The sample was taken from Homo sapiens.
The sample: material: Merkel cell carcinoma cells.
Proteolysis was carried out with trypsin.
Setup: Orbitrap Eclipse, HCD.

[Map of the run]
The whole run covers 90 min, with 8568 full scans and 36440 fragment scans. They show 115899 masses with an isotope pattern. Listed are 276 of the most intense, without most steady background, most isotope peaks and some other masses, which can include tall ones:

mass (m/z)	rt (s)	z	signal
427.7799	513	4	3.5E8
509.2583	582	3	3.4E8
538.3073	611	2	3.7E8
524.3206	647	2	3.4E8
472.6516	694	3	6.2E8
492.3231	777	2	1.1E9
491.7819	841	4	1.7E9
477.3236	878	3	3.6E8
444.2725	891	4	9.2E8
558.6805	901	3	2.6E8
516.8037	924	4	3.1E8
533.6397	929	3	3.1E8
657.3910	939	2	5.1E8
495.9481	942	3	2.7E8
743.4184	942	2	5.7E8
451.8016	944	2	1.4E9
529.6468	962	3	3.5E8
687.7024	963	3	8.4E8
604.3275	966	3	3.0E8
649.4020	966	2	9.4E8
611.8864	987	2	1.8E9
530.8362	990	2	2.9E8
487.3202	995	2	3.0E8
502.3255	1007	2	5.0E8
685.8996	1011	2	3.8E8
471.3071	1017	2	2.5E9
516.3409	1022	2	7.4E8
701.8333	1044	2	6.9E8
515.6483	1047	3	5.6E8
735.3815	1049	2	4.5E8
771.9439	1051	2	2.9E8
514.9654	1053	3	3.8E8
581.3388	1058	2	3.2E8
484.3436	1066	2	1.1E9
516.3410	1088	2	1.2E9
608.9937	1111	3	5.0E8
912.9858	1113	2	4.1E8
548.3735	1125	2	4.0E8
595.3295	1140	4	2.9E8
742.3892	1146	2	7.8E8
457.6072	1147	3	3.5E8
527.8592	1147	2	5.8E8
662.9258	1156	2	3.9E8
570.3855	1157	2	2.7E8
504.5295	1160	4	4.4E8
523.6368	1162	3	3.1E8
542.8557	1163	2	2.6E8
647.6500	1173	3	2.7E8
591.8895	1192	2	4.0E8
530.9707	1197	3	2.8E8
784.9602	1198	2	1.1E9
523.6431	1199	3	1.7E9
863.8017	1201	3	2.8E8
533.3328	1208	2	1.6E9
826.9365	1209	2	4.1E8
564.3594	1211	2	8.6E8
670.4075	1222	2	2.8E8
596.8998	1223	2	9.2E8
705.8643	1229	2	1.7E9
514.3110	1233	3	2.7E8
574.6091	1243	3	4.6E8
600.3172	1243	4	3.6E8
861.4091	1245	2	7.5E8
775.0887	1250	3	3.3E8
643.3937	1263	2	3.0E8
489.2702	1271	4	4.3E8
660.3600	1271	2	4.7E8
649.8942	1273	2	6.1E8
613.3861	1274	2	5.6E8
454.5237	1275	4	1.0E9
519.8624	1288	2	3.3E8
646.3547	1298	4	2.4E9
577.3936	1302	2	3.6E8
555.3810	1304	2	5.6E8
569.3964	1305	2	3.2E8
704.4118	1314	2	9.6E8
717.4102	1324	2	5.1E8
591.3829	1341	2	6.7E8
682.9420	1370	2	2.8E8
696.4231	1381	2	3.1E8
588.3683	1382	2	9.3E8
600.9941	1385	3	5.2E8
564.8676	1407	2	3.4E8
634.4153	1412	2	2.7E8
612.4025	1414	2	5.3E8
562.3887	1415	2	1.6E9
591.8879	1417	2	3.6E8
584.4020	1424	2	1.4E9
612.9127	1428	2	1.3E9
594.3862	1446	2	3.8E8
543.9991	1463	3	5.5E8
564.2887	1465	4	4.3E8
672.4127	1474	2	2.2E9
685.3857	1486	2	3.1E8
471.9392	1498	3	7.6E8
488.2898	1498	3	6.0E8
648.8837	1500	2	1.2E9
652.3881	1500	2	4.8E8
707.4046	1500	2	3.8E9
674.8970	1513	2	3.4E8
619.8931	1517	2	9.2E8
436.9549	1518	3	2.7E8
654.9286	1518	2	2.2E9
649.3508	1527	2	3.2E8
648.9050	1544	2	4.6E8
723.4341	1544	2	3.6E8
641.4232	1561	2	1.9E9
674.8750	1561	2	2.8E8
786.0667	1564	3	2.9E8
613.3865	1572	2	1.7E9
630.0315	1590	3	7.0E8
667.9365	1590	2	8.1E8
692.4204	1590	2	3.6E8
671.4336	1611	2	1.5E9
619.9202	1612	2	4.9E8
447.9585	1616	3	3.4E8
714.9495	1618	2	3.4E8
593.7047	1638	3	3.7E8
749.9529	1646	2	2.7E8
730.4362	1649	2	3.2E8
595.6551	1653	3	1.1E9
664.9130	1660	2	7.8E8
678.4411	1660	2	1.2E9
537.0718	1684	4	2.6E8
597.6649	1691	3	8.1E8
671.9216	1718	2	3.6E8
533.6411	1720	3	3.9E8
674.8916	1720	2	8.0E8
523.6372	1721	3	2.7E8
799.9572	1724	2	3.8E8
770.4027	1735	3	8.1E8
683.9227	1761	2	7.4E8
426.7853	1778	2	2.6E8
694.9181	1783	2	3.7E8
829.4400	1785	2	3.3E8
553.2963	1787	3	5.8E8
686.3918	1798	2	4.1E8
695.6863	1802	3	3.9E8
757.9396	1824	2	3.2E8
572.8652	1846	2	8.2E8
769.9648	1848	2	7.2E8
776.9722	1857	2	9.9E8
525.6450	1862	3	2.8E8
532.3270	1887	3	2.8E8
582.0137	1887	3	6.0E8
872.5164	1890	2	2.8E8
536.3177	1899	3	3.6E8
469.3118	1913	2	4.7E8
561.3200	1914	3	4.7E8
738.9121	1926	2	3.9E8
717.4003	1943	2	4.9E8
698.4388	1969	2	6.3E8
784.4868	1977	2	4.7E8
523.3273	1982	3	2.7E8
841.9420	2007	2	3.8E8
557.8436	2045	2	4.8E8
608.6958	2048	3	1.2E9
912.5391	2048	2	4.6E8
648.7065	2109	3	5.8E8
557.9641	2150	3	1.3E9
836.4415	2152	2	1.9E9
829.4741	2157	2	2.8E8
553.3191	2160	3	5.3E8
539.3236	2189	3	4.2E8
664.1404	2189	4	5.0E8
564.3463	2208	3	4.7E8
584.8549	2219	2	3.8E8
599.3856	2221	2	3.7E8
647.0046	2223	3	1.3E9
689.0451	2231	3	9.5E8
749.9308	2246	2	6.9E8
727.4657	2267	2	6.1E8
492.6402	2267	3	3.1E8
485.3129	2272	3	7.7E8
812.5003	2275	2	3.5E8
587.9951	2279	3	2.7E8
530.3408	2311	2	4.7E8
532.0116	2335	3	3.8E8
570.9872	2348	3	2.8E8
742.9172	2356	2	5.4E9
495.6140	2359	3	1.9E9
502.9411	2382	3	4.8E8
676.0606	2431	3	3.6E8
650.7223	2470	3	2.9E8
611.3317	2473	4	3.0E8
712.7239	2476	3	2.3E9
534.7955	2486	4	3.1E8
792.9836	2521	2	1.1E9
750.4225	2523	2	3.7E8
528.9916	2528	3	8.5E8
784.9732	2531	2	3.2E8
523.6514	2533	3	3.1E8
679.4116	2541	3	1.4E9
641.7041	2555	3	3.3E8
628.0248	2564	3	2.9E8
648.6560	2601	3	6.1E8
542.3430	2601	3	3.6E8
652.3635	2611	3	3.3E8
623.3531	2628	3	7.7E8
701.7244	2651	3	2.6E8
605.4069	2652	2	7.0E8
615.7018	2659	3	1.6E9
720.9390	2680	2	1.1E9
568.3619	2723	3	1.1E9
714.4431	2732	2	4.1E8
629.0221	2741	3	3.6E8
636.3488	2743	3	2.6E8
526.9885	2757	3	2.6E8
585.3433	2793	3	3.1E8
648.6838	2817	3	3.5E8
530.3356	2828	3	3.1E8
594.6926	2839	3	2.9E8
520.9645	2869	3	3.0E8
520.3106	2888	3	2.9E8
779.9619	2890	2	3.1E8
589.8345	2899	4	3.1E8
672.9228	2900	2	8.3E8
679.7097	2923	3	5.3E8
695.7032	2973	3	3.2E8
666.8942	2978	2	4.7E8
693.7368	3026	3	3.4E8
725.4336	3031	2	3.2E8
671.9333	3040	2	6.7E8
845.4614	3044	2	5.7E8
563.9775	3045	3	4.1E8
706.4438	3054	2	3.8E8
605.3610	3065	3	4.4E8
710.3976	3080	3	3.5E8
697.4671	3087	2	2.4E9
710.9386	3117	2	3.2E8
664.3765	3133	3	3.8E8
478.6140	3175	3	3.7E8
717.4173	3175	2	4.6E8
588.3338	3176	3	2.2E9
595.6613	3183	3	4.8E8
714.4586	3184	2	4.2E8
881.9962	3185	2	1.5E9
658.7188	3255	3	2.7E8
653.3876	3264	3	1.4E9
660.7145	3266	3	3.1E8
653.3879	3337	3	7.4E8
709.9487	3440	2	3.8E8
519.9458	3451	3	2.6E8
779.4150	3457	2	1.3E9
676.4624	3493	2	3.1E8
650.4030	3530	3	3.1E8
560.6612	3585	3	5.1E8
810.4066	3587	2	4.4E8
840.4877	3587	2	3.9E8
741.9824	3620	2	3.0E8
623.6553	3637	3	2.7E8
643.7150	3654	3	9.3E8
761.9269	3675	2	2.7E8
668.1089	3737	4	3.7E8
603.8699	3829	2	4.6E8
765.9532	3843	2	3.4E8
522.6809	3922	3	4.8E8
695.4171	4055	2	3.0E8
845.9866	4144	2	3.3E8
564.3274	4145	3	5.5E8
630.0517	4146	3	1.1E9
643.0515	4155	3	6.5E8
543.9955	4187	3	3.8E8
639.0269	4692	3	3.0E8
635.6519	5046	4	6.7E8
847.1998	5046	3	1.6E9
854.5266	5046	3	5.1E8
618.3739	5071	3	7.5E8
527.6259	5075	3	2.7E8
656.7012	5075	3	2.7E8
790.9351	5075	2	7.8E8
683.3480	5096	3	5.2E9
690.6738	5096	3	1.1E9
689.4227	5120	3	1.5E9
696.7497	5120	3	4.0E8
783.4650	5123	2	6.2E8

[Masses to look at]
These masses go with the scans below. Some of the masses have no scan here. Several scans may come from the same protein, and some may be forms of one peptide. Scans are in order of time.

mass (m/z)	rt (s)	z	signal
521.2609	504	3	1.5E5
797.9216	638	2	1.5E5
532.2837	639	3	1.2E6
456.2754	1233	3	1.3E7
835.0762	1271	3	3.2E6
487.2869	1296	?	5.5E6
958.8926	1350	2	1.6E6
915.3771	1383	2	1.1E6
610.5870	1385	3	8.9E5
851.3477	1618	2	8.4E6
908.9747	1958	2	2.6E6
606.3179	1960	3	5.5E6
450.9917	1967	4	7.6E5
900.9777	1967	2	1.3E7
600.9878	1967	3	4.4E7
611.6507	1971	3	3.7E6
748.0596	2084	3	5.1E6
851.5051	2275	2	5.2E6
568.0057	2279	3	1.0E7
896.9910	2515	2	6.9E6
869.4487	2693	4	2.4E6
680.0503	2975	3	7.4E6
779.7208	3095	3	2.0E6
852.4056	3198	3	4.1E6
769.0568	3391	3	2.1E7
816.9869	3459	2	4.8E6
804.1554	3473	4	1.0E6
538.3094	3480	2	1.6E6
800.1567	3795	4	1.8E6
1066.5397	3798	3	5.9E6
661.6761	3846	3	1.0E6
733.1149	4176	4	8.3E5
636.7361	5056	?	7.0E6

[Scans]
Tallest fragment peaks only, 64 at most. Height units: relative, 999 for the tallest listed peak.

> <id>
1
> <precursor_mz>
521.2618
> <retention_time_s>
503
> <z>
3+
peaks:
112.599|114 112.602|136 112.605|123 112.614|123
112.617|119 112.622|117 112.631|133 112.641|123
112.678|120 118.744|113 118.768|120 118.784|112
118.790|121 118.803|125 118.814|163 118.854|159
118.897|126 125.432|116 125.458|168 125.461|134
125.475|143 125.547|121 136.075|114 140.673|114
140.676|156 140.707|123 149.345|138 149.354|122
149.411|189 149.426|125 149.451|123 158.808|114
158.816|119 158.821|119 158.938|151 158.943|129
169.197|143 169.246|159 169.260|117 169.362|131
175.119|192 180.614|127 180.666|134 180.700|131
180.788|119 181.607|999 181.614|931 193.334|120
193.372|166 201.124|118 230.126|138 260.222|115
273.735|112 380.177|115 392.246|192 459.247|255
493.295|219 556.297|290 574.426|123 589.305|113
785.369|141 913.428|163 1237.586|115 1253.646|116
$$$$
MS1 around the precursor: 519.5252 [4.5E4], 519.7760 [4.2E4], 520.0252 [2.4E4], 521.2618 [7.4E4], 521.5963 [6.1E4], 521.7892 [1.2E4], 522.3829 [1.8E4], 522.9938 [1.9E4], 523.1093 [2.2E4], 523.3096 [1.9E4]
Call: (tmtpro)-SEQQDNPHFR (95%)
Protein: Tetratricopeptide repeat protein 14 (TTC14, Q96N46)
Identified fragments:
175.119 y1
230.126 y3(2+)
392.246 b1
459.247 y3
493.295 a2
556.297 y4
785.369 y6
913.428 y7

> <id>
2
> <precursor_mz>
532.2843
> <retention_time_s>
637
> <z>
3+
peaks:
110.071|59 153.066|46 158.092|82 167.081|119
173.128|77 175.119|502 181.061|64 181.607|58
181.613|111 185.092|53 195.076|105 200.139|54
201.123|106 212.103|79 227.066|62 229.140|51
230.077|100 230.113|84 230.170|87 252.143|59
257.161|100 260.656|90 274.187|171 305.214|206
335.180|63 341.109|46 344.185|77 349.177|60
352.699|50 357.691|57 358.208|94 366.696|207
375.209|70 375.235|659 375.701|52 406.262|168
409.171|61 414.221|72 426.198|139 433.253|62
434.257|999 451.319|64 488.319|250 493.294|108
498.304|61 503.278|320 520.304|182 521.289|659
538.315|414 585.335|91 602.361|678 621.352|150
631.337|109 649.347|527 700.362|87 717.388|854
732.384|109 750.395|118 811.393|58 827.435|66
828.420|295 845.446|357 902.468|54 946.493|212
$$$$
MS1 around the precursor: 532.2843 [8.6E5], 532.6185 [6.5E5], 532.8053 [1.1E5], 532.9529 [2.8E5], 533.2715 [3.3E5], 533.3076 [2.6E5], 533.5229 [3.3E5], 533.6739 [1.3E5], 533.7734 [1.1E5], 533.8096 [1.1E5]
Call: (tmtpro)-ESQTQDNITVR (99%)
Protein: Regulator of nonsense transcripts 1 (UPF1, Q92900)
Identified fragments:
158.092 y1-NH3
173.128 internal TV-CO
175.119 y1
201.123 internal TV
212.103 internal QT-H2O
230.077 internal DN
230.113 internal QT
257.161 y2-NH3
274.187 y2
305.214 cleaved tag
358.208 y3-NH3
375.235 y3
406.262 a1
414.221 y7-H2O(2+)
434.257 b1
488.319 y4
493.294 a2
503.278 b2-H2O
521.289 b2
585.335 y5-NH3
602.361 y5
621.352 a3
631.337 b3-H2O
649.347 b3
700.362 y6-NH3
717.388 y6
732.384 b4-H2O
750.395 b4
827.435 y7-H2O
828.420 y7-NH3
845.446 y7
946.493 y8

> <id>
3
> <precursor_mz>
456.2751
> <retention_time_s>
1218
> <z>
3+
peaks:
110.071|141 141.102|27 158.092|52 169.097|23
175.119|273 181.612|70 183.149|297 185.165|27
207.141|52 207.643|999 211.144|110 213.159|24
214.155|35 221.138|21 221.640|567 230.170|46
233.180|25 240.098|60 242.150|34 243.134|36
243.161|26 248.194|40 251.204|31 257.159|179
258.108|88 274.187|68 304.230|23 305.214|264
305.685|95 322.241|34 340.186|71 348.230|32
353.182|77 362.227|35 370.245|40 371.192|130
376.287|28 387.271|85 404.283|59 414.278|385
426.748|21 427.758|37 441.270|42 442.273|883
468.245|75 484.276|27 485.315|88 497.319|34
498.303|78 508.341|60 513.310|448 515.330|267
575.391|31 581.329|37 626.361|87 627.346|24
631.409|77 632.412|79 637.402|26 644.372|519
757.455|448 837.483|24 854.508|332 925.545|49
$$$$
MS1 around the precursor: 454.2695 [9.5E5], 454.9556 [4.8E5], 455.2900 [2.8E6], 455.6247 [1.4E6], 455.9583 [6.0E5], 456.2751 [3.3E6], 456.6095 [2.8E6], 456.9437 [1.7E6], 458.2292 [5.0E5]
Call: (tmtpro)-HAPLEQLVR (99%)
Protein: Numb-like protein (NUMBL, Q9Y6R0)
Identified fragments:
110.071 immonium H
141.102 internal AP-CO
158.092 y1-NH3
169.097 internal AP
175.119 y1
183.149 internal PL-CO
185.165 internal LV-CO
211.144 internal PL
213.159 internal LV
214.155 internal QL-CO
221.640 b1(2+)
240.098 internal EQ-H2O
242.150 internal QL
243.134 internal LE
257.159 b2(2+)
258.108 internal EQ
274.187 y2
305.214 cleaved tag
305.685 b3(2+)
340.186 internal PLE
353.182 internal LEQ-H2O
362.227 b4(2+)
370.245 y3-NH3
371.192 internal LEQ
387.271 y3
414.278 a1
426.748 b5(2+)
427.758 y7(2+)
442.273 b1
468.245 internal PLEQ
484.276 internal LEQL
485.315 a2
497.319 y4-H2O
498.303 y4-NH3
513.310 b2
515.330 y4
581.329 internal PLEQL
626.361 y5-H2O
627.346 y5-NH3
644.372 y5
757.455 y6
837.483 y7-NH3
854.508 y7
925.545 y8

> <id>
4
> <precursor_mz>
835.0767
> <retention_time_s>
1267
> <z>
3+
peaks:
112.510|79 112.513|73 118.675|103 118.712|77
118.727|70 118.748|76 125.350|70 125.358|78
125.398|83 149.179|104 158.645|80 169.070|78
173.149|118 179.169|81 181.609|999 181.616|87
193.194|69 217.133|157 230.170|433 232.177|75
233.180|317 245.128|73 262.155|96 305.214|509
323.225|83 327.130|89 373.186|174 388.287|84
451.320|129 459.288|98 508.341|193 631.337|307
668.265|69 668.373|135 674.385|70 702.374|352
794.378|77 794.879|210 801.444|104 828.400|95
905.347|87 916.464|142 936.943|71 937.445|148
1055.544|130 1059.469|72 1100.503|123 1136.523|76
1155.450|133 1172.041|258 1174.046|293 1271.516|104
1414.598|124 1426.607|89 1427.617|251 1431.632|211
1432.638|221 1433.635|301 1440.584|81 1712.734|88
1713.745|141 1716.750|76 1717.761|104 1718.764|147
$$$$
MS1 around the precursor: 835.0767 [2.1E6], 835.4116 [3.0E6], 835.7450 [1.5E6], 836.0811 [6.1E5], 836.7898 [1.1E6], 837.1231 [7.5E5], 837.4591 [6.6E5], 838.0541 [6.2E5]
Call: (tmtpro)-PGGDAVDRPFQC(cam)AC(cam)C(cam)GK(tmtpro) (99%)
Protein: DNA-binding protein REPIN1 (REPIN1, Q9BWE0)
Identified fragments:
305.214 cleaved tag
373.186 internal PFQ
451.320 y1
459.288 b2
508.341 y2
631.337 b4
668.373 y3
702.374 b5
794.378 y10(2+)
801.444 b6
828.400 y4
916.464 b7
936.943 y13(2+)
937.445 y13(2+) iso1
1055.544 b8-NH3
1059.469 y6

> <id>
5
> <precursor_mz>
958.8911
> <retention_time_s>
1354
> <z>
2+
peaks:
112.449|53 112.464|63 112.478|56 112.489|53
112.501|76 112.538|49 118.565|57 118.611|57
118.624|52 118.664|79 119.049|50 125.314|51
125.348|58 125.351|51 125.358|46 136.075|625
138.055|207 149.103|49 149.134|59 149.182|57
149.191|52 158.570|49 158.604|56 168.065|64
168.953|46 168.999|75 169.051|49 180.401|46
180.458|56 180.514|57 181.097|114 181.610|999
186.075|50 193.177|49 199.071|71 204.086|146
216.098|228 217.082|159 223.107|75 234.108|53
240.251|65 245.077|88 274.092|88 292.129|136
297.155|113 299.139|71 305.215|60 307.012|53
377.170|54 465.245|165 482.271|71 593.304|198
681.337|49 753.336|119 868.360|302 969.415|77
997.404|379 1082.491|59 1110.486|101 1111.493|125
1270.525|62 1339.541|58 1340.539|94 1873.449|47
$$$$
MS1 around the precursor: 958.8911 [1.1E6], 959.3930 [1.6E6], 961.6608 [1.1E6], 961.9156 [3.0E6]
Call: (tmtpro)-C(cam)QC(cam)DELC(cam)SYYQS (99%)
Protein: Vitronectin (VTN, P04004)
Identified fragments:
136.075 immonium Y
216.098 y2-H2O
217.082 y2-NH3
234.108 y2
305.215 cleaved tag
465.245 b1
593.304 b2
753.336 b3
868.360 b4
969.415 a5
997.404 b5
1082.491 a6
1110.486 b6
1111.493 b6 iso1
1270.525 b7
1339.541 b8-H2O
1340.539 b8-H2O iso1

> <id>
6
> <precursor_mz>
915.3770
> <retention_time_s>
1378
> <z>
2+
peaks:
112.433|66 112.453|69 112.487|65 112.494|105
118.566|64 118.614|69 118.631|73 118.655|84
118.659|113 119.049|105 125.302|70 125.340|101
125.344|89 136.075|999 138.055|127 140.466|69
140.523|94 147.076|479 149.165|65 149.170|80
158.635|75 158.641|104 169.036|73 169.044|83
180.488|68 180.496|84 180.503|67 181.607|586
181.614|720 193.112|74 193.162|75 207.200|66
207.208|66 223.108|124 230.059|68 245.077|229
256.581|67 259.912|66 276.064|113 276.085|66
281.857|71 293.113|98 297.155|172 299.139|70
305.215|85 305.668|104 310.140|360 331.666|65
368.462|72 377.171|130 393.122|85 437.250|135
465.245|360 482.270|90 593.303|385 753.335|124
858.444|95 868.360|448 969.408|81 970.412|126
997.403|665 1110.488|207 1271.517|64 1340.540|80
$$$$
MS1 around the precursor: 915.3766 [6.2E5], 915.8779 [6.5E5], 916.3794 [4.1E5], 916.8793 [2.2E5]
Compared with scan 5, the neutral mass is about 87.03 Da lighter. Recurring here: scan 5's b1, b2, b3, b4, b5 and b6. Moved by the same mass: scan 5's y2 to 147.076 (y1 here).
Call: (tmtpro)-C(cam)QC(cam)DELC(cam)SYYQ (99%)
Protein: Vitronectin (VTN, P04004)
Identified fragments:
136.075 immonium Y
147.076 y1
245.077 internal DE
276.064 internal C(cam)D
293.113 y2-NH3
305.215 cleaved tag
310.140 y2
437.250 a1
465.245 b1
593.303 b2
753.335 b3
868.360 b4
969.408 a5
997.403 b5
1110.488 b6

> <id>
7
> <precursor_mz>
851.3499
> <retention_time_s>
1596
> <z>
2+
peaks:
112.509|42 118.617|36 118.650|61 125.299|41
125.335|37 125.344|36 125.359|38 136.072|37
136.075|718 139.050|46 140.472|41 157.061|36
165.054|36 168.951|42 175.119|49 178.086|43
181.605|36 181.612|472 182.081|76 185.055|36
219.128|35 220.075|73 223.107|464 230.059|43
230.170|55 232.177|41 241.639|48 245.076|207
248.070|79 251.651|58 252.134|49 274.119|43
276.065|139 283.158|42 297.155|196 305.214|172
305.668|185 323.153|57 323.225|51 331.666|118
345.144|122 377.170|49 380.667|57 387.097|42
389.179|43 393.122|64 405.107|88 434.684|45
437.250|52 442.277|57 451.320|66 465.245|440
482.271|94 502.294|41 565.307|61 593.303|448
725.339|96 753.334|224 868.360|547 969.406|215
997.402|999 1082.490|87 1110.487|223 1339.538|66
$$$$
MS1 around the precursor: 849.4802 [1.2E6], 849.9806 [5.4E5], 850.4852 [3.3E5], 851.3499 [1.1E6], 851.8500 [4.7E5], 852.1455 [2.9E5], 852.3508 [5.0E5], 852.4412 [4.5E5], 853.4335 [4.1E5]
Relative to scan 6, this peptide measures about 128.05 Da lighter. Recurring here: scan 6's b1, b2, b3, b4, b5 and b6. Moved by the same mass: scan 6's y2 to 182.081 (y1 here).
Call: (tmtpro)-C(cam)QC(cam)DELC(cam)SYY (99%)
Protein: Vitronectin (VTN, P04004)
Identified fragments:
136.075 immonium Y
182.081 y1
220.075 internal C(cam)S-CO
230.059 internal C(cam)S-H2O
245.076 internal DE
248.070 internal C(cam)S
276.065 internal C(cam)D
305.214 cleaved tag
345.144 y2
387.097 internal C(cam)DE-H2O
405.107 internal C(cam)DE
437.250 a1
465.245 b1
565.307 a2
593.303 b2
725.339 a3
753.334 b3
868.360 b4
969.406 a5
997.402 b5
1082.490 a6
1110.487 b6
1339.538 b8-H2O

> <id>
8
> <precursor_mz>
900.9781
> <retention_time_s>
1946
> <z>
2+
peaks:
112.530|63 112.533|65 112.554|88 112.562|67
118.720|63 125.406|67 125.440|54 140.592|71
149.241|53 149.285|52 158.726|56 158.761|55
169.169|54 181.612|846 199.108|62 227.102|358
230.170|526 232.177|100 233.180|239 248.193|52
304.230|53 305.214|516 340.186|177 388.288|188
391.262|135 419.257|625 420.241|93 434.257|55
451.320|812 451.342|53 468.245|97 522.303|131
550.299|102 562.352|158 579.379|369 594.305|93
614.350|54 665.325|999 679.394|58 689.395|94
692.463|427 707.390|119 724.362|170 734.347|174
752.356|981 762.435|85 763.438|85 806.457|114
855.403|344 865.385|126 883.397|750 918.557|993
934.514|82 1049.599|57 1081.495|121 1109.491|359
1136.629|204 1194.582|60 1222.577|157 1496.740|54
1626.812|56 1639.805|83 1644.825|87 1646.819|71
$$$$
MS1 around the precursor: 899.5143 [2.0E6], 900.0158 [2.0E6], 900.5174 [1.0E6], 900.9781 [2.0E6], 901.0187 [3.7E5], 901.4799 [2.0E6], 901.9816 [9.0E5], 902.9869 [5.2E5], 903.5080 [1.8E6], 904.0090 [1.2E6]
Call: (tmtpro)-NMDSMPELQK(tmtpro) (99%)
Protein: Regulator of nonsense transcripts 1 (UPF1, Q92900)
Identified fragments:
199.108 internal PE-CO
227.102 internal PE
305.214 cleaved tag
340.186 internal PEL
391.262 a1
419.257 b1
451.320 y1
468.245 internal PELQ
522.303 a2
550.299 b2
562.352 y2-NH3
579.379 y2
665.325 b3
692.463 y3
724.362 a4
734.347 b4-H2O
752.356 b4
855.403 a5
865.385 b5-H2O
883.397 b5
918.557 y5
1049.599 y6
1081.495 a7
1109.491 b7
1136.629 y7
1194.582 a8
1222.577 b8

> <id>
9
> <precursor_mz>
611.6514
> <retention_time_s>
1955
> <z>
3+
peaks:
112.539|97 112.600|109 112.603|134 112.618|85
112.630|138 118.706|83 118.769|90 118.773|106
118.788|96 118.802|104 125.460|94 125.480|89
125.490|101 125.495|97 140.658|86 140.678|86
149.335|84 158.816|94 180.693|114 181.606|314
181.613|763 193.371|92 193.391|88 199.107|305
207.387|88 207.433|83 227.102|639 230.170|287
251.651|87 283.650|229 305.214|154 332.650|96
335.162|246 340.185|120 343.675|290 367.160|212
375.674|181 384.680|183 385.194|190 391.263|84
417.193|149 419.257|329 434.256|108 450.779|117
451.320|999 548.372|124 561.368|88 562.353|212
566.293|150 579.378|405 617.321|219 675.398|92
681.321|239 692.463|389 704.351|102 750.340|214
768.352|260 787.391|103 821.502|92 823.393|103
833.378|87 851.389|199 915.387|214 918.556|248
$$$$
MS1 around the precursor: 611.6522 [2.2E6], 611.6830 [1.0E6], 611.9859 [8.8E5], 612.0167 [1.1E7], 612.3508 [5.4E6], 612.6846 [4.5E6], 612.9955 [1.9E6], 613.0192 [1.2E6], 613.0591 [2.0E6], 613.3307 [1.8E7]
Compared with scan 8, this peptide measures about 31.99 Da heavier. Recurring here: scan 8's b1, y1, y2, y3 and y5. Moved by the same mass: that scan's b5 to 915.387.
Call: (tmtpro)-NM(ox)DSM(ox)PELQK(tmtpro) (99%)
Protein: Regulator of nonsense transcripts 1 (UPF1, Q92900)
Identified fragments:
305.214 cleaved tag
340.185 internal PEL
391.263 a1
419.257 b1
450.779 y5-H2O(2+)
451.320 y1
561.368 y2-H2O
562.353 y2-NH3
566.293 b2
579.378 y2
617.321 b3-CH4SO
681.321 b3
692.463 y3
704.351 b4-CH4SO
750.340 b4-H2O
768.352 b4
821.502 y4
851.389 b5-CH4SO
915.387 b5
918.556 y5

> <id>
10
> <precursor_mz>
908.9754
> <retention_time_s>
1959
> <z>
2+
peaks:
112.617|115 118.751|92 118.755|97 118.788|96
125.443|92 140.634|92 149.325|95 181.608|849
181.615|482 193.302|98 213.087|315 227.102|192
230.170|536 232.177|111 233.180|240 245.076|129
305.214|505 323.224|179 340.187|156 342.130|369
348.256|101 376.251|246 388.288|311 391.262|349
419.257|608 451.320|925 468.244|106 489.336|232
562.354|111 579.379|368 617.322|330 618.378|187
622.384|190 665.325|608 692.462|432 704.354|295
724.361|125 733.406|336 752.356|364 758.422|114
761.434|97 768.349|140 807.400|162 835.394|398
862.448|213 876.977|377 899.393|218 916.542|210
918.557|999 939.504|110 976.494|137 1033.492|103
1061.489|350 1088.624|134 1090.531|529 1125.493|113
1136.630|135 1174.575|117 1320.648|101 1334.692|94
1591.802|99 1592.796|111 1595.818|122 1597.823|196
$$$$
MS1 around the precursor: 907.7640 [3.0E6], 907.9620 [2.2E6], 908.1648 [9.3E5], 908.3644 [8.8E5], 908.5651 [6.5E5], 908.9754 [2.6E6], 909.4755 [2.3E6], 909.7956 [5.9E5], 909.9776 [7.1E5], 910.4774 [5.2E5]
Relative to scan 9, the neutral mass is about 16.00 Da lighter. The peaks in common include that scan's b1, y1, y2, y3 and y5. Shifted by that mass: scan 9's b3 to 665.325, b4 to 752.356, b5 to 899.393.
Call: (tmtpro)-NMDSM(ox)PELQK(tmtpro) (95%)
Protein: Regulator of nonsense transcripts 1 (UPF1, Q92900)
Identified fragments:
305.214 cleaved tag
340.187 internal PEL
391.262 a1
419.257 b1
451.320 y1
468.244 internal PELQ
562.354 y2-NH3
579.379 y2
665.325 b3
692.462 y3
724.361 a4
752.356 b4
835.394 b5-CH4SO
876.977 parent-CH4SO(2+)
899.393 b5
918.557 y5
1061.489 b7-CH4SO
1088.624 y7-CH4SO
1125.493 b7
1174.575 b8-CH4SO
1334.692 y9-CH4SO

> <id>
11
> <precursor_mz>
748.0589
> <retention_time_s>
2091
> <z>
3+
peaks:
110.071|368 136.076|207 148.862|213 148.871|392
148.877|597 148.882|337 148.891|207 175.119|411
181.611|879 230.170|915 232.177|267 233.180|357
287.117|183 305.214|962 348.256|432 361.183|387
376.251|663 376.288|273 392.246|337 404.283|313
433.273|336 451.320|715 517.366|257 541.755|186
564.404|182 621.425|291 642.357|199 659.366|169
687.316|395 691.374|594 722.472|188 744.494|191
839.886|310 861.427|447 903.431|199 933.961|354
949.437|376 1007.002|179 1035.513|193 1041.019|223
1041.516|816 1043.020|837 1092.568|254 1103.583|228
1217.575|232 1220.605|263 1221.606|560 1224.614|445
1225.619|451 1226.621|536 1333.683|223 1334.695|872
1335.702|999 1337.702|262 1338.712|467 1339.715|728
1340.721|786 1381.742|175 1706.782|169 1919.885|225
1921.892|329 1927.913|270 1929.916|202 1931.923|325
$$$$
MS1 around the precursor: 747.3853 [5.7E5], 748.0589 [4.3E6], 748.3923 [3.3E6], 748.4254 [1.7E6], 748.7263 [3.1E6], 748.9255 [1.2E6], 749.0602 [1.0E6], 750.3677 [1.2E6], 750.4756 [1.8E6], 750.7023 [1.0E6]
Call: none found

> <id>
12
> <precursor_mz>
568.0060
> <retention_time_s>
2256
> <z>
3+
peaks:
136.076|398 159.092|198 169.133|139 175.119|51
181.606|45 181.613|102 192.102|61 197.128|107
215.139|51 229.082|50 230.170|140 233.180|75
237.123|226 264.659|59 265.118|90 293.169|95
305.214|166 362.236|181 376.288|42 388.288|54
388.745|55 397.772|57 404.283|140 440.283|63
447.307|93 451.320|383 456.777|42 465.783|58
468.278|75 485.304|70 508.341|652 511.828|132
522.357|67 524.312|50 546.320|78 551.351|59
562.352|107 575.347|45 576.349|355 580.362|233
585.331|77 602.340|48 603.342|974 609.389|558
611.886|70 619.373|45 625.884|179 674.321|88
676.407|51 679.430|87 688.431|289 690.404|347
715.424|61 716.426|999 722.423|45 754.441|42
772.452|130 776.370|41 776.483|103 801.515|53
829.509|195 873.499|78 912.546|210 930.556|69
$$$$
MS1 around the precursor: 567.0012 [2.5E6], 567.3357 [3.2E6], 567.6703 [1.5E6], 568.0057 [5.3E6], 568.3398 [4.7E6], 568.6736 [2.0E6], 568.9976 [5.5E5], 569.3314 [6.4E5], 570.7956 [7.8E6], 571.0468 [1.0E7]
Call: (tmtpro)-GPSGLLTYTGK(tmtpro) (99%)
Protein: NADH-cytochrome b5 reductase 1 (CYB5R1, Q9UHQ9)
Identified fragments:
136.076 immonium Y
197.128 internal LT-H2O
215.139 internal LT
237.123 internal TY-CO
265.118 internal TY
305.214 cleaved tag
362.236 b1
451.320 y1
468.278 internal PSGLL
508.341 y2
546.320 b3
575.347 a4
585.331 b4-H2O
603.342 b4
609.389 y3
688.431 a5
716.426 b5
754.441 y4-H2O
772.452 y4
801.515 a6
829.509 b6
873.499 y5
912.546 b7-H2O
930.556 b7

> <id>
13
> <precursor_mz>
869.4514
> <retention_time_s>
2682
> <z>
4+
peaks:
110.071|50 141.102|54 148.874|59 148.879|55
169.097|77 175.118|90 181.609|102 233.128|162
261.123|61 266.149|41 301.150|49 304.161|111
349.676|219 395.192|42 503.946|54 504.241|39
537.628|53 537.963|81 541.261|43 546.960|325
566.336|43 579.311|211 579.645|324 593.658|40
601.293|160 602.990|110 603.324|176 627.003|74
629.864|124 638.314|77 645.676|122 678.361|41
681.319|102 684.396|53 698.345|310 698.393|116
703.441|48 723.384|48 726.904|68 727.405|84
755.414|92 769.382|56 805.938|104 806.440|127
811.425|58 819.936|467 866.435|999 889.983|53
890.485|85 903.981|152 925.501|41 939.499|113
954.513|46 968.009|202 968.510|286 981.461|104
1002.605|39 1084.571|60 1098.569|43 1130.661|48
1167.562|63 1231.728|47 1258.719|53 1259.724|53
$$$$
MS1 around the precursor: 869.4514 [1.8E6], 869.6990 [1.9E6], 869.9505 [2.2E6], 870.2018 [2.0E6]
Call: (tmtpro)-RLEWLQQHGGEPAAGPYLSVDPAPPAEER (99%)
Protein: Deoxyhypusine hydroxylase (DOHH, Q9BU89)
Identified fragments:
110.071 immonium H
141.102 internal PA-CO
169.097 internal PA
175.118 y1
233.128 internal PY-CO
261.123 internal PY
266.149 internal PAP
301.150 y5(2+)
304.161 y2
349.676 y6(2+)
395.192 internal PPAE
503.946 b10(3+)
504.241 y4
546.960 b11(3+)
579.311 b12(3+)
579.645 b12(3+) iso1
601.293 y5
602.990 b13(3+)
603.324 b13(3+) iso1
629.864 b7(2+)
645.676 b15(3+)
681.319 y6-NH3
698.345 y6
698.393 b8(2+)
703.441 b3
726.904 b9(2+)
727.405 b9(2+) iso1
755.414 b10(2+)
769.382 y7
811.425 b11-NH3(2+)
819.936 b11(2+)
866.435 y8
903.981 b13(2+)
939.499 b14(2+)
968.009 b15(2+)
968.510 b15(2+) iso1
981.461 y9
1002.605 b5
1130.661 b6
1167.562 y11
1258.719 b7
1259.724 b7 iso1

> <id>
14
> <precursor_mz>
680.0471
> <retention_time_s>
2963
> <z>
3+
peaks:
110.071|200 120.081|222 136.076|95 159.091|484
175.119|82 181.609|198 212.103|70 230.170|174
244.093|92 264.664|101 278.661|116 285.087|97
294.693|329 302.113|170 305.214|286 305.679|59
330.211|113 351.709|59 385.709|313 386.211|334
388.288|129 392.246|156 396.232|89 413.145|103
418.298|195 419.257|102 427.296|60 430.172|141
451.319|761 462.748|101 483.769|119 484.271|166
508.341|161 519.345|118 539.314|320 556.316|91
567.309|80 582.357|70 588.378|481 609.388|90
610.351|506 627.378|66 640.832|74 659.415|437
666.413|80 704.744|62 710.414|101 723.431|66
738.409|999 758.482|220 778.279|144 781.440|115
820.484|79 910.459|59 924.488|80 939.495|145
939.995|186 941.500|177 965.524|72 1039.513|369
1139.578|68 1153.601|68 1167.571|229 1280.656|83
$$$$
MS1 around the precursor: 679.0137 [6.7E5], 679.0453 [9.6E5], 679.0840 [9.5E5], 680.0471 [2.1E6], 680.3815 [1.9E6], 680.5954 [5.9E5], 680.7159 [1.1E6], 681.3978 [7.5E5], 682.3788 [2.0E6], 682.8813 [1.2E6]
Call: (tmtpro)-SFAQWDQLVAHK(tmtpro) (90%)
Protein: DNA-binding protein REPIN1 (REPIN1, Q9BWE0)
Identified fragments:
110.071 immonium H
120.081 immonium F
159.091 immonium W
244.093 internal DQ
294.693 y2(2+)
302.113 internal WD
305.214 cleaved tag
330.211 y3(2+)
392.246 b1
430.172 internal QWD
451.319 y1
539.314 b2
582.357 a3
588.378 y2
610.351 b3
659.415 y3
710.414 a4
738.409 b4
758.482 y4
924.488 b5
1039.513 b6
1139.578 a7
1167.571 b7
1280.656 b8

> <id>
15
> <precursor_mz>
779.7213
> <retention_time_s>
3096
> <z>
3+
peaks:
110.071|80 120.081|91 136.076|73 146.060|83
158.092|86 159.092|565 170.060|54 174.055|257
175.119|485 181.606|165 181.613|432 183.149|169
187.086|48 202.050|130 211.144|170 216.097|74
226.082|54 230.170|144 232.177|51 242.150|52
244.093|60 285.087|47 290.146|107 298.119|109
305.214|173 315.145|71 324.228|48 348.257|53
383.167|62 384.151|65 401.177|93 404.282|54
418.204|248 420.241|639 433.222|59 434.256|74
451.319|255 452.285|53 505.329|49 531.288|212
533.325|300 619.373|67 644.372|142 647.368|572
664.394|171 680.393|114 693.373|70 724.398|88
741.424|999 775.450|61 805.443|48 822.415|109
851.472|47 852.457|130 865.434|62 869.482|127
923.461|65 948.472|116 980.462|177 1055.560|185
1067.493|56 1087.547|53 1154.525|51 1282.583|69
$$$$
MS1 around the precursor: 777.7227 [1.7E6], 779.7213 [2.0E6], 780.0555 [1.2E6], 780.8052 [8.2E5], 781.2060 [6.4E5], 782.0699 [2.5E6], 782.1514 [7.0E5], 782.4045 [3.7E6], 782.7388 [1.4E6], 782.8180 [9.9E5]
Call: (tmtpro)-DINW(diox)DSSQWQPLIQDR (90%)
Protein: Regulator of nonsense transcripts 1 (UPF1, Q92900)
Identified fragments:
158.092 y1-NH3
159.092 immonium W
175.119 y1
183.149 internal PL-CO
211.144 internal PL
216.097 internal SQ
242.150 internal IQ
244.093 internal QD
290.146 y2
305.214 cleaved tag
315.145 internal QW
324.228 internal PLI
401.177 y3-NH3
418.204 y3
420.241 b1
452.285 internal QPLI
505.329 a2
531.288 y4
533.325 b2
619.373 a3
644.372 y5
647.368 b3
724.398 y6-NH3
741.424 y6
851.472 y7-H2O
852.457 y7-NH3
865.434 b4
869.482 y7
980.462 b5
1055.560 y8
1067.493 b6
1154.525 b7
1282.583 b8

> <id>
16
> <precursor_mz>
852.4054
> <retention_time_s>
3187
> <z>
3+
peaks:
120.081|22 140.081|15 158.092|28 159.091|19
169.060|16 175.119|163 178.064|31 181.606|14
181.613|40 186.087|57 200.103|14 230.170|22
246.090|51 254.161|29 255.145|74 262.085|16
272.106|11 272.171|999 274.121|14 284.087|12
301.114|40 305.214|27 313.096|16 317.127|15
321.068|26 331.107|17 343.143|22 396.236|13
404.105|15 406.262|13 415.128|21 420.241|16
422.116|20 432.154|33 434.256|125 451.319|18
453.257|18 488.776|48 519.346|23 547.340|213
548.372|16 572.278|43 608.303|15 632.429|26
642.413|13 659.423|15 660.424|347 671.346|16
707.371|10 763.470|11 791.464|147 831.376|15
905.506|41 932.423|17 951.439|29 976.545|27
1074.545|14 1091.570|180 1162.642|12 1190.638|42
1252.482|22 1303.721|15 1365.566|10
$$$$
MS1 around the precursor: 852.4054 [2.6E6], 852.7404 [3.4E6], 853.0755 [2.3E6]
Call: (tmtpro)-ELLMNADVIC(cam)C(cam)TC(cam)VGAGDPR (99%)
Protein: Regulator of nonsense transcripts 1 (UPF1, Q92900)
Identified fragments:
158.092 y1-NH3
175.119 y1
186.087 internal NA
246.090 internal MN
254.161 y2-H2O
255.145 y2-NH3
262.085 internal C(cam)T
272.171 y2
274.121 internal IC(cam)
301.114 internal NAD
305.214 cleaved tag
317.127 internal MNA
321.068 internal C(cam)C(cam)
404.105 internal C(cam)C(cam)T-H2O
406.262 a1
422.116 internal C(cam)C(cam)T
432.154 internal MNAD
434.256 b1
519.346 a2
547.340 b2
572.278 y6
632.429 a3
642.413 b3-H2O
660.424 b3
671.346 y7
763.470 a4
791.464 b4
831.376 y8
905.506 b5
932.423 y9
976.545 b6
1074.545 b7-NH3
1091.570 b7
1162.642 a8
1190.638 b8
1252.482 y11
1303.721 b9
1365.566 y12

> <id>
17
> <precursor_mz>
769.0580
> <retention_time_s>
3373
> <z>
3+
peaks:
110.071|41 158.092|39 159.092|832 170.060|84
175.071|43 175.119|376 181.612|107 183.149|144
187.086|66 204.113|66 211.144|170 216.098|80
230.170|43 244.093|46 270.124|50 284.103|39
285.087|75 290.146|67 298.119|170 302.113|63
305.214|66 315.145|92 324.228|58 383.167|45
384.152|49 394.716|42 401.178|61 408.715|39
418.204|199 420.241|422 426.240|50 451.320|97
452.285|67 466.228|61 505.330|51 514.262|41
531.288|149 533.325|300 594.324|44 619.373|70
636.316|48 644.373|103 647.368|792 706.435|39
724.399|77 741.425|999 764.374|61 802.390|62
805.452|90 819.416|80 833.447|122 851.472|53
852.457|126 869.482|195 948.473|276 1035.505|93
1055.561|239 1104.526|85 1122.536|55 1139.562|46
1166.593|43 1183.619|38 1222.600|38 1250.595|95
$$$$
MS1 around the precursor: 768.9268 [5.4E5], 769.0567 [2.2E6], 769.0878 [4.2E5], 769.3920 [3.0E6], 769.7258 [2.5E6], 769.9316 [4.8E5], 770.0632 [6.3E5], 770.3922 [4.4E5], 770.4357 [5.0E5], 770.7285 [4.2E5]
Against scan 15, the neutral mass is about 31.99 Da lighter. Shared peaks include that scan's y1, y2, y3, y4, y5, y6, y7 and y8. Shifted by that mass: that scan's b4 to 833.447, b5 to 948.473, b6 to 1035.505, b7 to 1122.536, b8 to 1250.595.
Call: (tmtpro)-DINWDSSQWQPLIQDR (99%)
Protein: Regulator of nonsense transcripts 1 (UPF1, Q92900)
Identified fragments:
158.092 y1-NH3
159.092 immonium W
175.071 internal SS
175.119 y1
183.149 internal PL-CO
211.144 internal PL
216.098 internal SQ
244.093 internal QD
290.146 y2
302.113 internal WD
305.214 cleaved tag
315.145 internal QW
324.228 internal PLI
401.178 y3-NH3
418.204 y3
420.241 b1
426.240 y7-H2O(2+)
452.285 internal QPLI
505.330 a2
514.262 y4-NH3
531.288 y4
533.325 b2
619.373 a3
644.373 y5
647.368 b3
724.399 y6-NH3
741.425 y6
805.452 a4
833.447 b4
851.472 y7-H2O
852.457 y7-NH3
869.482 y7
948.473 b5
1035.505 b6
1055.561 y8
1104.526 b7-H2O
1122.536 b7
1166.593 y9-NH3
1183.619 y9
1222.600 a8
1250.595 b8

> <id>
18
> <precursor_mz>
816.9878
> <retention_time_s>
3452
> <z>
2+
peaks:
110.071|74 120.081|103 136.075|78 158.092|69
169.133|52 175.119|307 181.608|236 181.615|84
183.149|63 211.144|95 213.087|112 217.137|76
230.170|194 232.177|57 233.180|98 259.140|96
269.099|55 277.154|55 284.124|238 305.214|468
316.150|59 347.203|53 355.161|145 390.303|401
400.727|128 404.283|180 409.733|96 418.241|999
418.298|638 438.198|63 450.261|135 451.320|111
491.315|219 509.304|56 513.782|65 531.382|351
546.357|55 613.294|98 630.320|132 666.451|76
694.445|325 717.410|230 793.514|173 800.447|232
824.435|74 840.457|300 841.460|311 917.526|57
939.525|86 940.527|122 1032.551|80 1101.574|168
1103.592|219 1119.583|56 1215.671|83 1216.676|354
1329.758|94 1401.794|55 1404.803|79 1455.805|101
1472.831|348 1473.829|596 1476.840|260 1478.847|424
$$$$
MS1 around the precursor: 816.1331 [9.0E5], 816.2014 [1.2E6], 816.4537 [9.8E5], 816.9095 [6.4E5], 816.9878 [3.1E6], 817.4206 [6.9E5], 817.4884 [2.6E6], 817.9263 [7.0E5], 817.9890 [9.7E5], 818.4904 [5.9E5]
Call: (tmtpro)-IIYVPLPDAATR (99%)
Protein: ATPase family gene 2 protein homolog A (AFG2A, Q8NB90)
Identified fragments:
136.075 immonium Y
158.092 y1-NH3
175.119 y1
259.140 y2-NH3
284.124 internal PDA
305.214 cleaved tag
347.203 y3
355.161 internal PDAA
390.303 a1
418.241 y4
418.298 b1
531.382 b2
613.294 y6-NH3
630.320 y6
666.451 a3
694.445 b3
793.514 b4
840.457 y8
841.460 y8 iso1
939.525 y9
1215.671 y11

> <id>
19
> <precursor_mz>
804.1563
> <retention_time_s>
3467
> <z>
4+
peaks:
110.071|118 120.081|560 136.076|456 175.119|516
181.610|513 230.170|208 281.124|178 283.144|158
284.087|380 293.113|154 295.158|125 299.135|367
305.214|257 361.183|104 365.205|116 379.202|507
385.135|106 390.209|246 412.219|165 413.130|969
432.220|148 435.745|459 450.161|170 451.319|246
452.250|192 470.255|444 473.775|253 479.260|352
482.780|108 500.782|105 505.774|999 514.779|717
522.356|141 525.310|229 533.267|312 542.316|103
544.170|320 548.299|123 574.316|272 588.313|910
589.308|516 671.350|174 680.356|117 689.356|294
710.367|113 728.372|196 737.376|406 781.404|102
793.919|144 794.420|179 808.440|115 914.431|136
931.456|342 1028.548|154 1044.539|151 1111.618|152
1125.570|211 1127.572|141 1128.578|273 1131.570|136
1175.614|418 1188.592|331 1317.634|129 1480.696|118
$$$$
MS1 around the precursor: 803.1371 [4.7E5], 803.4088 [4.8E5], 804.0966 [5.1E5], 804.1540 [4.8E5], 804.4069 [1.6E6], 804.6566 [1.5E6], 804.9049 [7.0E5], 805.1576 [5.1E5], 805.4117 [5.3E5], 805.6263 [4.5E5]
Call: (tmtpro)-M(ox)HPALSAFPSNIFYEGSLQNGVTAADR (99%)
Protein: Regulator of nonsense transcripts 1 (UPF1, Q92900)
Identified fragments:
110.071 immonium H
120.081 immonium F
136.076 immonium Y
175.119 y1
281.124 internal PSN-H2O
293.113 internal YE
295.158 b2(2+)
299.135 internal PSN
305.214 cleaved tag
361.183 y3
379.202 b4(2+)
412.219 internal PSNI
432.220 y4
435.745 b5(2+)
452.250 b1
470.255 b6-H2O(2+)
479.260 b6(2+)
505.774 b7-H2O(2+)
514.779 b7(2+)
525.310 b2-CH4SO
533.267 y5
588.313 b8(2+)
589.308 b2
671.350 y7-H2O
680.356 b10(2+)
689.356 y7
728.372 b11-H2O(2+)
737.376 b11(2+)
793.919 b12(2+)
794.420 b12(2+) iso1
914.431 y9-NH3
931.456 y9
1028.548 b7
1044.539 y10
1111.618 b8-CH4SO
1131.570 y11
1175.614 b8
1188.592 y12
1317.634 y13
1480.696 y14

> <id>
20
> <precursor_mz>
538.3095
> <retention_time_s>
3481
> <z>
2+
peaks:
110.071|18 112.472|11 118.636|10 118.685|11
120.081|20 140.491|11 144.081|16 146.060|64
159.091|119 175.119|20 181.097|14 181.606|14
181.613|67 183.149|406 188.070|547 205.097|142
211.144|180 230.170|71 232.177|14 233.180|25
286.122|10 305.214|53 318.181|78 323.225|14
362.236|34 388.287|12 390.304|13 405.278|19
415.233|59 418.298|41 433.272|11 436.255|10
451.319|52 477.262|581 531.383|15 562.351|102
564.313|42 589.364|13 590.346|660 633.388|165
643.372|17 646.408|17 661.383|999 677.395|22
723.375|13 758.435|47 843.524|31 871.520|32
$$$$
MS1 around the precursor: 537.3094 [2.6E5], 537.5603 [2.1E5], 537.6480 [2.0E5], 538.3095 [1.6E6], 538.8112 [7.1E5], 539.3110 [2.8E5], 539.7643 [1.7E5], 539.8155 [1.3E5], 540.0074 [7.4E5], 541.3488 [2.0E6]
Call: (tmtpro)-GDLAPLW (99%)
Protein: Regulator of nonsense transcripts 1 (UPF1, Q92900)
Identified fragments:
159.091 immonium W
183.149 internal PL-CO
205.097 y1
211.144 internal PL
305.214 cleaved tag
318.181 y2
362.236 b1
415.233 y3
477.262 b2
562.351 a3
590.346 b3
633.388 a4
643.372 b4-H2O
661.383 b4
758.435 b5
843.524 a6
871.520 b6

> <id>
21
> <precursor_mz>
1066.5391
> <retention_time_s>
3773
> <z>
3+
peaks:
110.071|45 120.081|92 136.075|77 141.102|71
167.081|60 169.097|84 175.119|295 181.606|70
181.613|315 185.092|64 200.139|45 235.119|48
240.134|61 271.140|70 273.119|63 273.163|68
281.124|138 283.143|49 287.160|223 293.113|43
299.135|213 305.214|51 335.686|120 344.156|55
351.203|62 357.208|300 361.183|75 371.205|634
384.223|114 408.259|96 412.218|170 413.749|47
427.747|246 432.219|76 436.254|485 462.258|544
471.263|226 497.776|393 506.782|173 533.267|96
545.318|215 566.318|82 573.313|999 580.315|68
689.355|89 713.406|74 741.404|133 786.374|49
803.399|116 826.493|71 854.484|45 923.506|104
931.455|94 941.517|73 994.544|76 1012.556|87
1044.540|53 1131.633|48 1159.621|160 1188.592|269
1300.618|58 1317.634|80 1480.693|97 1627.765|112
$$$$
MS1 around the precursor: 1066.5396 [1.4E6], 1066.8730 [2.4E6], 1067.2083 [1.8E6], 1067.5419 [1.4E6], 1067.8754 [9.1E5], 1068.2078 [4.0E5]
Relative to scan 19, the neutral mass is about 16.00 Da lighter. Shared peaks include scan 19's y4, y5, y7, y9, y10, y12, y13 and y14. Moved by the same mass, divided by the ion's charge: that scan's b1 to 436.254, b2 to 573.313, b2(2+) to 287.160, b4(2+) to 371.205, b5(2+) to 427.747.
Call: (tmtpro)-MHPALSAFPSNIFYEGSLQNGVTAADR (99%)
Protein: Regulator of nonsense transcripts 1 (UPF1, Q92900)
Identified fragments:
110.071 immonium H
120.081 immonium F
136.075 immonium Y
141.102 internal PA-CO
167.081 internal PS-H2O
169.097 internal PA
175.119 y1
185.092 internal PS
235.119 internal HP
271.140 internal NGV
273.119 y2-NH3
281.124 internal PSN-H2O
287.160 b2(2+)
293.113 internal YE
299.135 internal PSN
305.214 cleaved tag
335.686 b3(2+)
344.156 y3-NH3
361.183 y3
371.205 b4(2+)
408.259 a1
412.218 internal PSNI
427.747 b5(2+)
432.219 y4
436.254 b1
462.258 b6-H2O(2+)
471.263 b6(2+)
497.776 b7-H2O(2+)
506.782 b7(2+)
533.267 y5
545.318 a2
573.313 b2
580.315 b8(2+)
689.355 y7
713.406 a4
741.404 b4
786.374 y8-NH3
803.399 y8
826.493 a5
854.484 b5
923.506 b6-H2O
931.455 y9
941.517 b6
994.544 b7-H2O
1012.556 b7
1044.540 y10
1131.633 a8
1159.621 b8
1188.592 y12
1300.618 y13-NH3
1317.634 y13
1480.693 y14
1627.765 y15

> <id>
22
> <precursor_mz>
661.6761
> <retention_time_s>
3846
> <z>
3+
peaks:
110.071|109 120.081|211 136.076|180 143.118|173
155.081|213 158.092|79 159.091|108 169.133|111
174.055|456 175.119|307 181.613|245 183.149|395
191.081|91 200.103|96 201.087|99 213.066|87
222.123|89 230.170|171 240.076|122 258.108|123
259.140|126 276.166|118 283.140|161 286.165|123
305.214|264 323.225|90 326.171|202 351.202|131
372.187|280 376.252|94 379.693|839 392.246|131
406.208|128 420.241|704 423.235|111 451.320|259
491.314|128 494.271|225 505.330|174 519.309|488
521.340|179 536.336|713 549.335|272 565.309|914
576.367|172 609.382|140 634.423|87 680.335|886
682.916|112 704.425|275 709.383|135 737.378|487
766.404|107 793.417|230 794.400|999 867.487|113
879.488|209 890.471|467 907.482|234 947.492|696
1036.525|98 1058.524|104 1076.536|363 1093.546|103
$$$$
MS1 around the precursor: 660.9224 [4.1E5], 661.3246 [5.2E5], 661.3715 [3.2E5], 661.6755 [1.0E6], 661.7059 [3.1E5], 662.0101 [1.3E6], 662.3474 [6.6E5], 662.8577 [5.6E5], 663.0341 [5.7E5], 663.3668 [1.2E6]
Call: (tmtpro)-DVW(diox)GIEGPIDAAFTR (90%)
Protein: Vitronectin (VTN, P04004)
Identified fragments:
120.081 immonium F
155.081 internal GP
158.092 y1-NH3
159.091 immonium W
175.119 y1
258.108 internal DAA
259.140 y2-NH3
276.166 y2
305.214 cleaved tag
326.171 internal PID
392.246 a1
406.208 y3-NH3
420.241 b1
423.235 y3
491.314 a2
494.271 y4
519.309 b2
565.309 y5
680.335 y6
709.383 a3
737.378 b3
766.404 a4
793.417 y7
794.400 b4
879.488 a5
890.471 y8
907.482 b5
947.492 y9
1036.525 b6
1058.524 y10-H2O
1076.536 y10
1093.546 b7

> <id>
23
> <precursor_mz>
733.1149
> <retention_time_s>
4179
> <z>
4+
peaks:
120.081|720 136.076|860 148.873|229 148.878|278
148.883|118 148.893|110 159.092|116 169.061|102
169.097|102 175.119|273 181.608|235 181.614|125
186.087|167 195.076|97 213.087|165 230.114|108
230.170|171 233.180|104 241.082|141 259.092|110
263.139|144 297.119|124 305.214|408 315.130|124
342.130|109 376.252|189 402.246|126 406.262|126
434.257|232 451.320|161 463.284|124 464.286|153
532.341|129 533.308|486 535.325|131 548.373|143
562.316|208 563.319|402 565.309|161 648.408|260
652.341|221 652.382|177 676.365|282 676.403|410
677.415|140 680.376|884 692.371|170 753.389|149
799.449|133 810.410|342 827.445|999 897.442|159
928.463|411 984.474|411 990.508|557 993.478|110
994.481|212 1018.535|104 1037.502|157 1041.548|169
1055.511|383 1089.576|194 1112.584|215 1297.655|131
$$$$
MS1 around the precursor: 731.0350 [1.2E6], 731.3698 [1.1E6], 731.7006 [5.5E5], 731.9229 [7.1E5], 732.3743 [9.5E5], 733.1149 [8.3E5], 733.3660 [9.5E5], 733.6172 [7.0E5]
Call: (tmtpro)-PMFFYVTQGQEEIASSGTSYLNR (99%)
Protein: Regulator of nonsense transcripts 1 (UPF1, Q92900)
Identified fragments:
120.081 immonium F
136.076 immonium Y
175.119 y1
186.087 internal QG
230.114 internal TQ
241.082 internal EE-H2O
259.092 internal EE
263.139 internal YV
297.119 internal GQE-H2O
305.214 cleaved tag
315.130 internal GQE
402.246 y3
533.308 b2
565.309 y4
652.341 y5
652.382 a3
680.376 b3
753.389 y6
799.449 a4
810.410 y7
827.445 b4
897.442 y8
984.474 y9
990.508 b5
1037.502 y10-H2O
1055.511 y10
1089.576 b6

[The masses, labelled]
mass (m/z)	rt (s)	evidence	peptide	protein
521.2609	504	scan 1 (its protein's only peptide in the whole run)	(tmtpro)-SEQQDNPHFR	TTC14 (rests on one peptide)
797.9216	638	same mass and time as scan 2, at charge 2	(tmtpro)-ESQTQDNITVR	UPF1
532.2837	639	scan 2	(tmtpro)-ESQTQDNITVR	UPF1
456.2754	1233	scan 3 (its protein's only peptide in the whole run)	(tmtpro)-HAPLEQLVR	NUMBL (rests on one peptide)
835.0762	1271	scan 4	(tmtpro)-PGGDAVDRPFQC(cam)AC(cam)C(cam)GK(tmtpro)	REPIN1
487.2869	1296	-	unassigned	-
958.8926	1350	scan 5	(tmtpro)-C(cam)QC(cam)DELC(cam)SYYQS	VTN
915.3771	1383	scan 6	(tmtpro)-C(cam)QC(cam)DELC(cam)SYYQ	VTN
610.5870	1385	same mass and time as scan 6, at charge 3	(tmtpro)-C(cam)QC(cam)DELC(cam)SYYQ	VTN
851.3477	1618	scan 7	(tmtpro)-C(cam)QC(cam)DELC(cam)SYY	VTN
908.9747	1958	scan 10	(tmtpro)-NMDSM(ox)PELQK(tmtpro)	UPF1
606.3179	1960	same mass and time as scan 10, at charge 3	(tmtpro)-NMDSM(ox)PELQK(tmtpro)	UPF1
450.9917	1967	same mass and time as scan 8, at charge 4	(tmtpro)-NMDSMPELQK(tmtpro)	UPF1
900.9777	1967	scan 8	(tmtpro)-NMDSMPELQK(tmtpro)	UPF1
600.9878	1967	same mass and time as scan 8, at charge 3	(tmtpro)-NMDSMPELQK(tmtpro)	UPF1
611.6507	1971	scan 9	(tmtpro)-NM(ox)DSM(ox)PELQK(tmtpro)	UPF1
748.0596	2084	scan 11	unassigned	-
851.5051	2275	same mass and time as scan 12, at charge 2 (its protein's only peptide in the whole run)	(tmtpro)-GPSGLLTYTGK(tmtpro)	CYB5R1 (rests on one peptide)
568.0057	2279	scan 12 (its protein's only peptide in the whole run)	(tmtpro)-GPSGLLTYTGK(tmtpro)	CYB5R1 (rests on one peptide)
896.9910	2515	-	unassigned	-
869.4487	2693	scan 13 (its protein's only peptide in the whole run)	(tmtpro)-RLEWLQQHGGEPAAGPYLSVDPAPPAEER	DOHH (rests on one peptide)
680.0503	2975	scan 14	(tmtpro)-SFAQWDQLVAHK(tmtpro)	REPIN1
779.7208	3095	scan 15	(tmtpro)-DINW(diox)DSSQWQPLIQDR	UPF1
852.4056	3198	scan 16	(tmtpro)-ELLMNADVIC(cam)C(cam)TC(cam)VGAGDPR	UPF1
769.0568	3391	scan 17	(tmtpro)-DINWDSSQWQPLIQDR	UPF1
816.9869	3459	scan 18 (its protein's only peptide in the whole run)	(tmtpro)-IIYVPLPDAATR	AFG2A (rests on one peptide)
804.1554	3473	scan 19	(tmtpro)-M(ox)HPALSAFPSNIFYEGSLQNGVTAADR	UPF1
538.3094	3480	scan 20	(tmtpro)-GDLAPLW	UPF1
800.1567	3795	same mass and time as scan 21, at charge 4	(tmtpro)-MHPALSAFPSNIFYEGSLQNGVTAADR	UPF1
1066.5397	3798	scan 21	(tmtpro)-MHPALSAFPSNIFYEGSLQNGVTAADR	UPF1
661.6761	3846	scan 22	(tmtpro)-DVW(diox)GIEGPIDAAFTR	VTN
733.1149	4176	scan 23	(tmtpro)-PMFFYVTQGQEEIASSGTSYLNR	UPF1
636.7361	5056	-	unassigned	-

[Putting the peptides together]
- Scans 2, 8, 9, 10, 15, 16, 17, 19, 20, 21 and 23: 7 peptides of Regulator of nonsense transcripts 1 (UPF1, Q92900). These scans cover residues 221-236, 322-332, 379-385, 578-587, 616-635, 715-741 and 756-778 of its 1129 residues.
- Scans 4 and 14: 2 peptides of DNA-binding protein REPIN1 (REPIN1, Q9BWE0). These scans cover residues 185-196 and 227-243 of its 567 residues.
- Scans 5, 6, 7 and 22: 4 peptides of Vitronectin (VTN, P04004). These scans cover residues 38-49 and 198-212 of its 478 residues.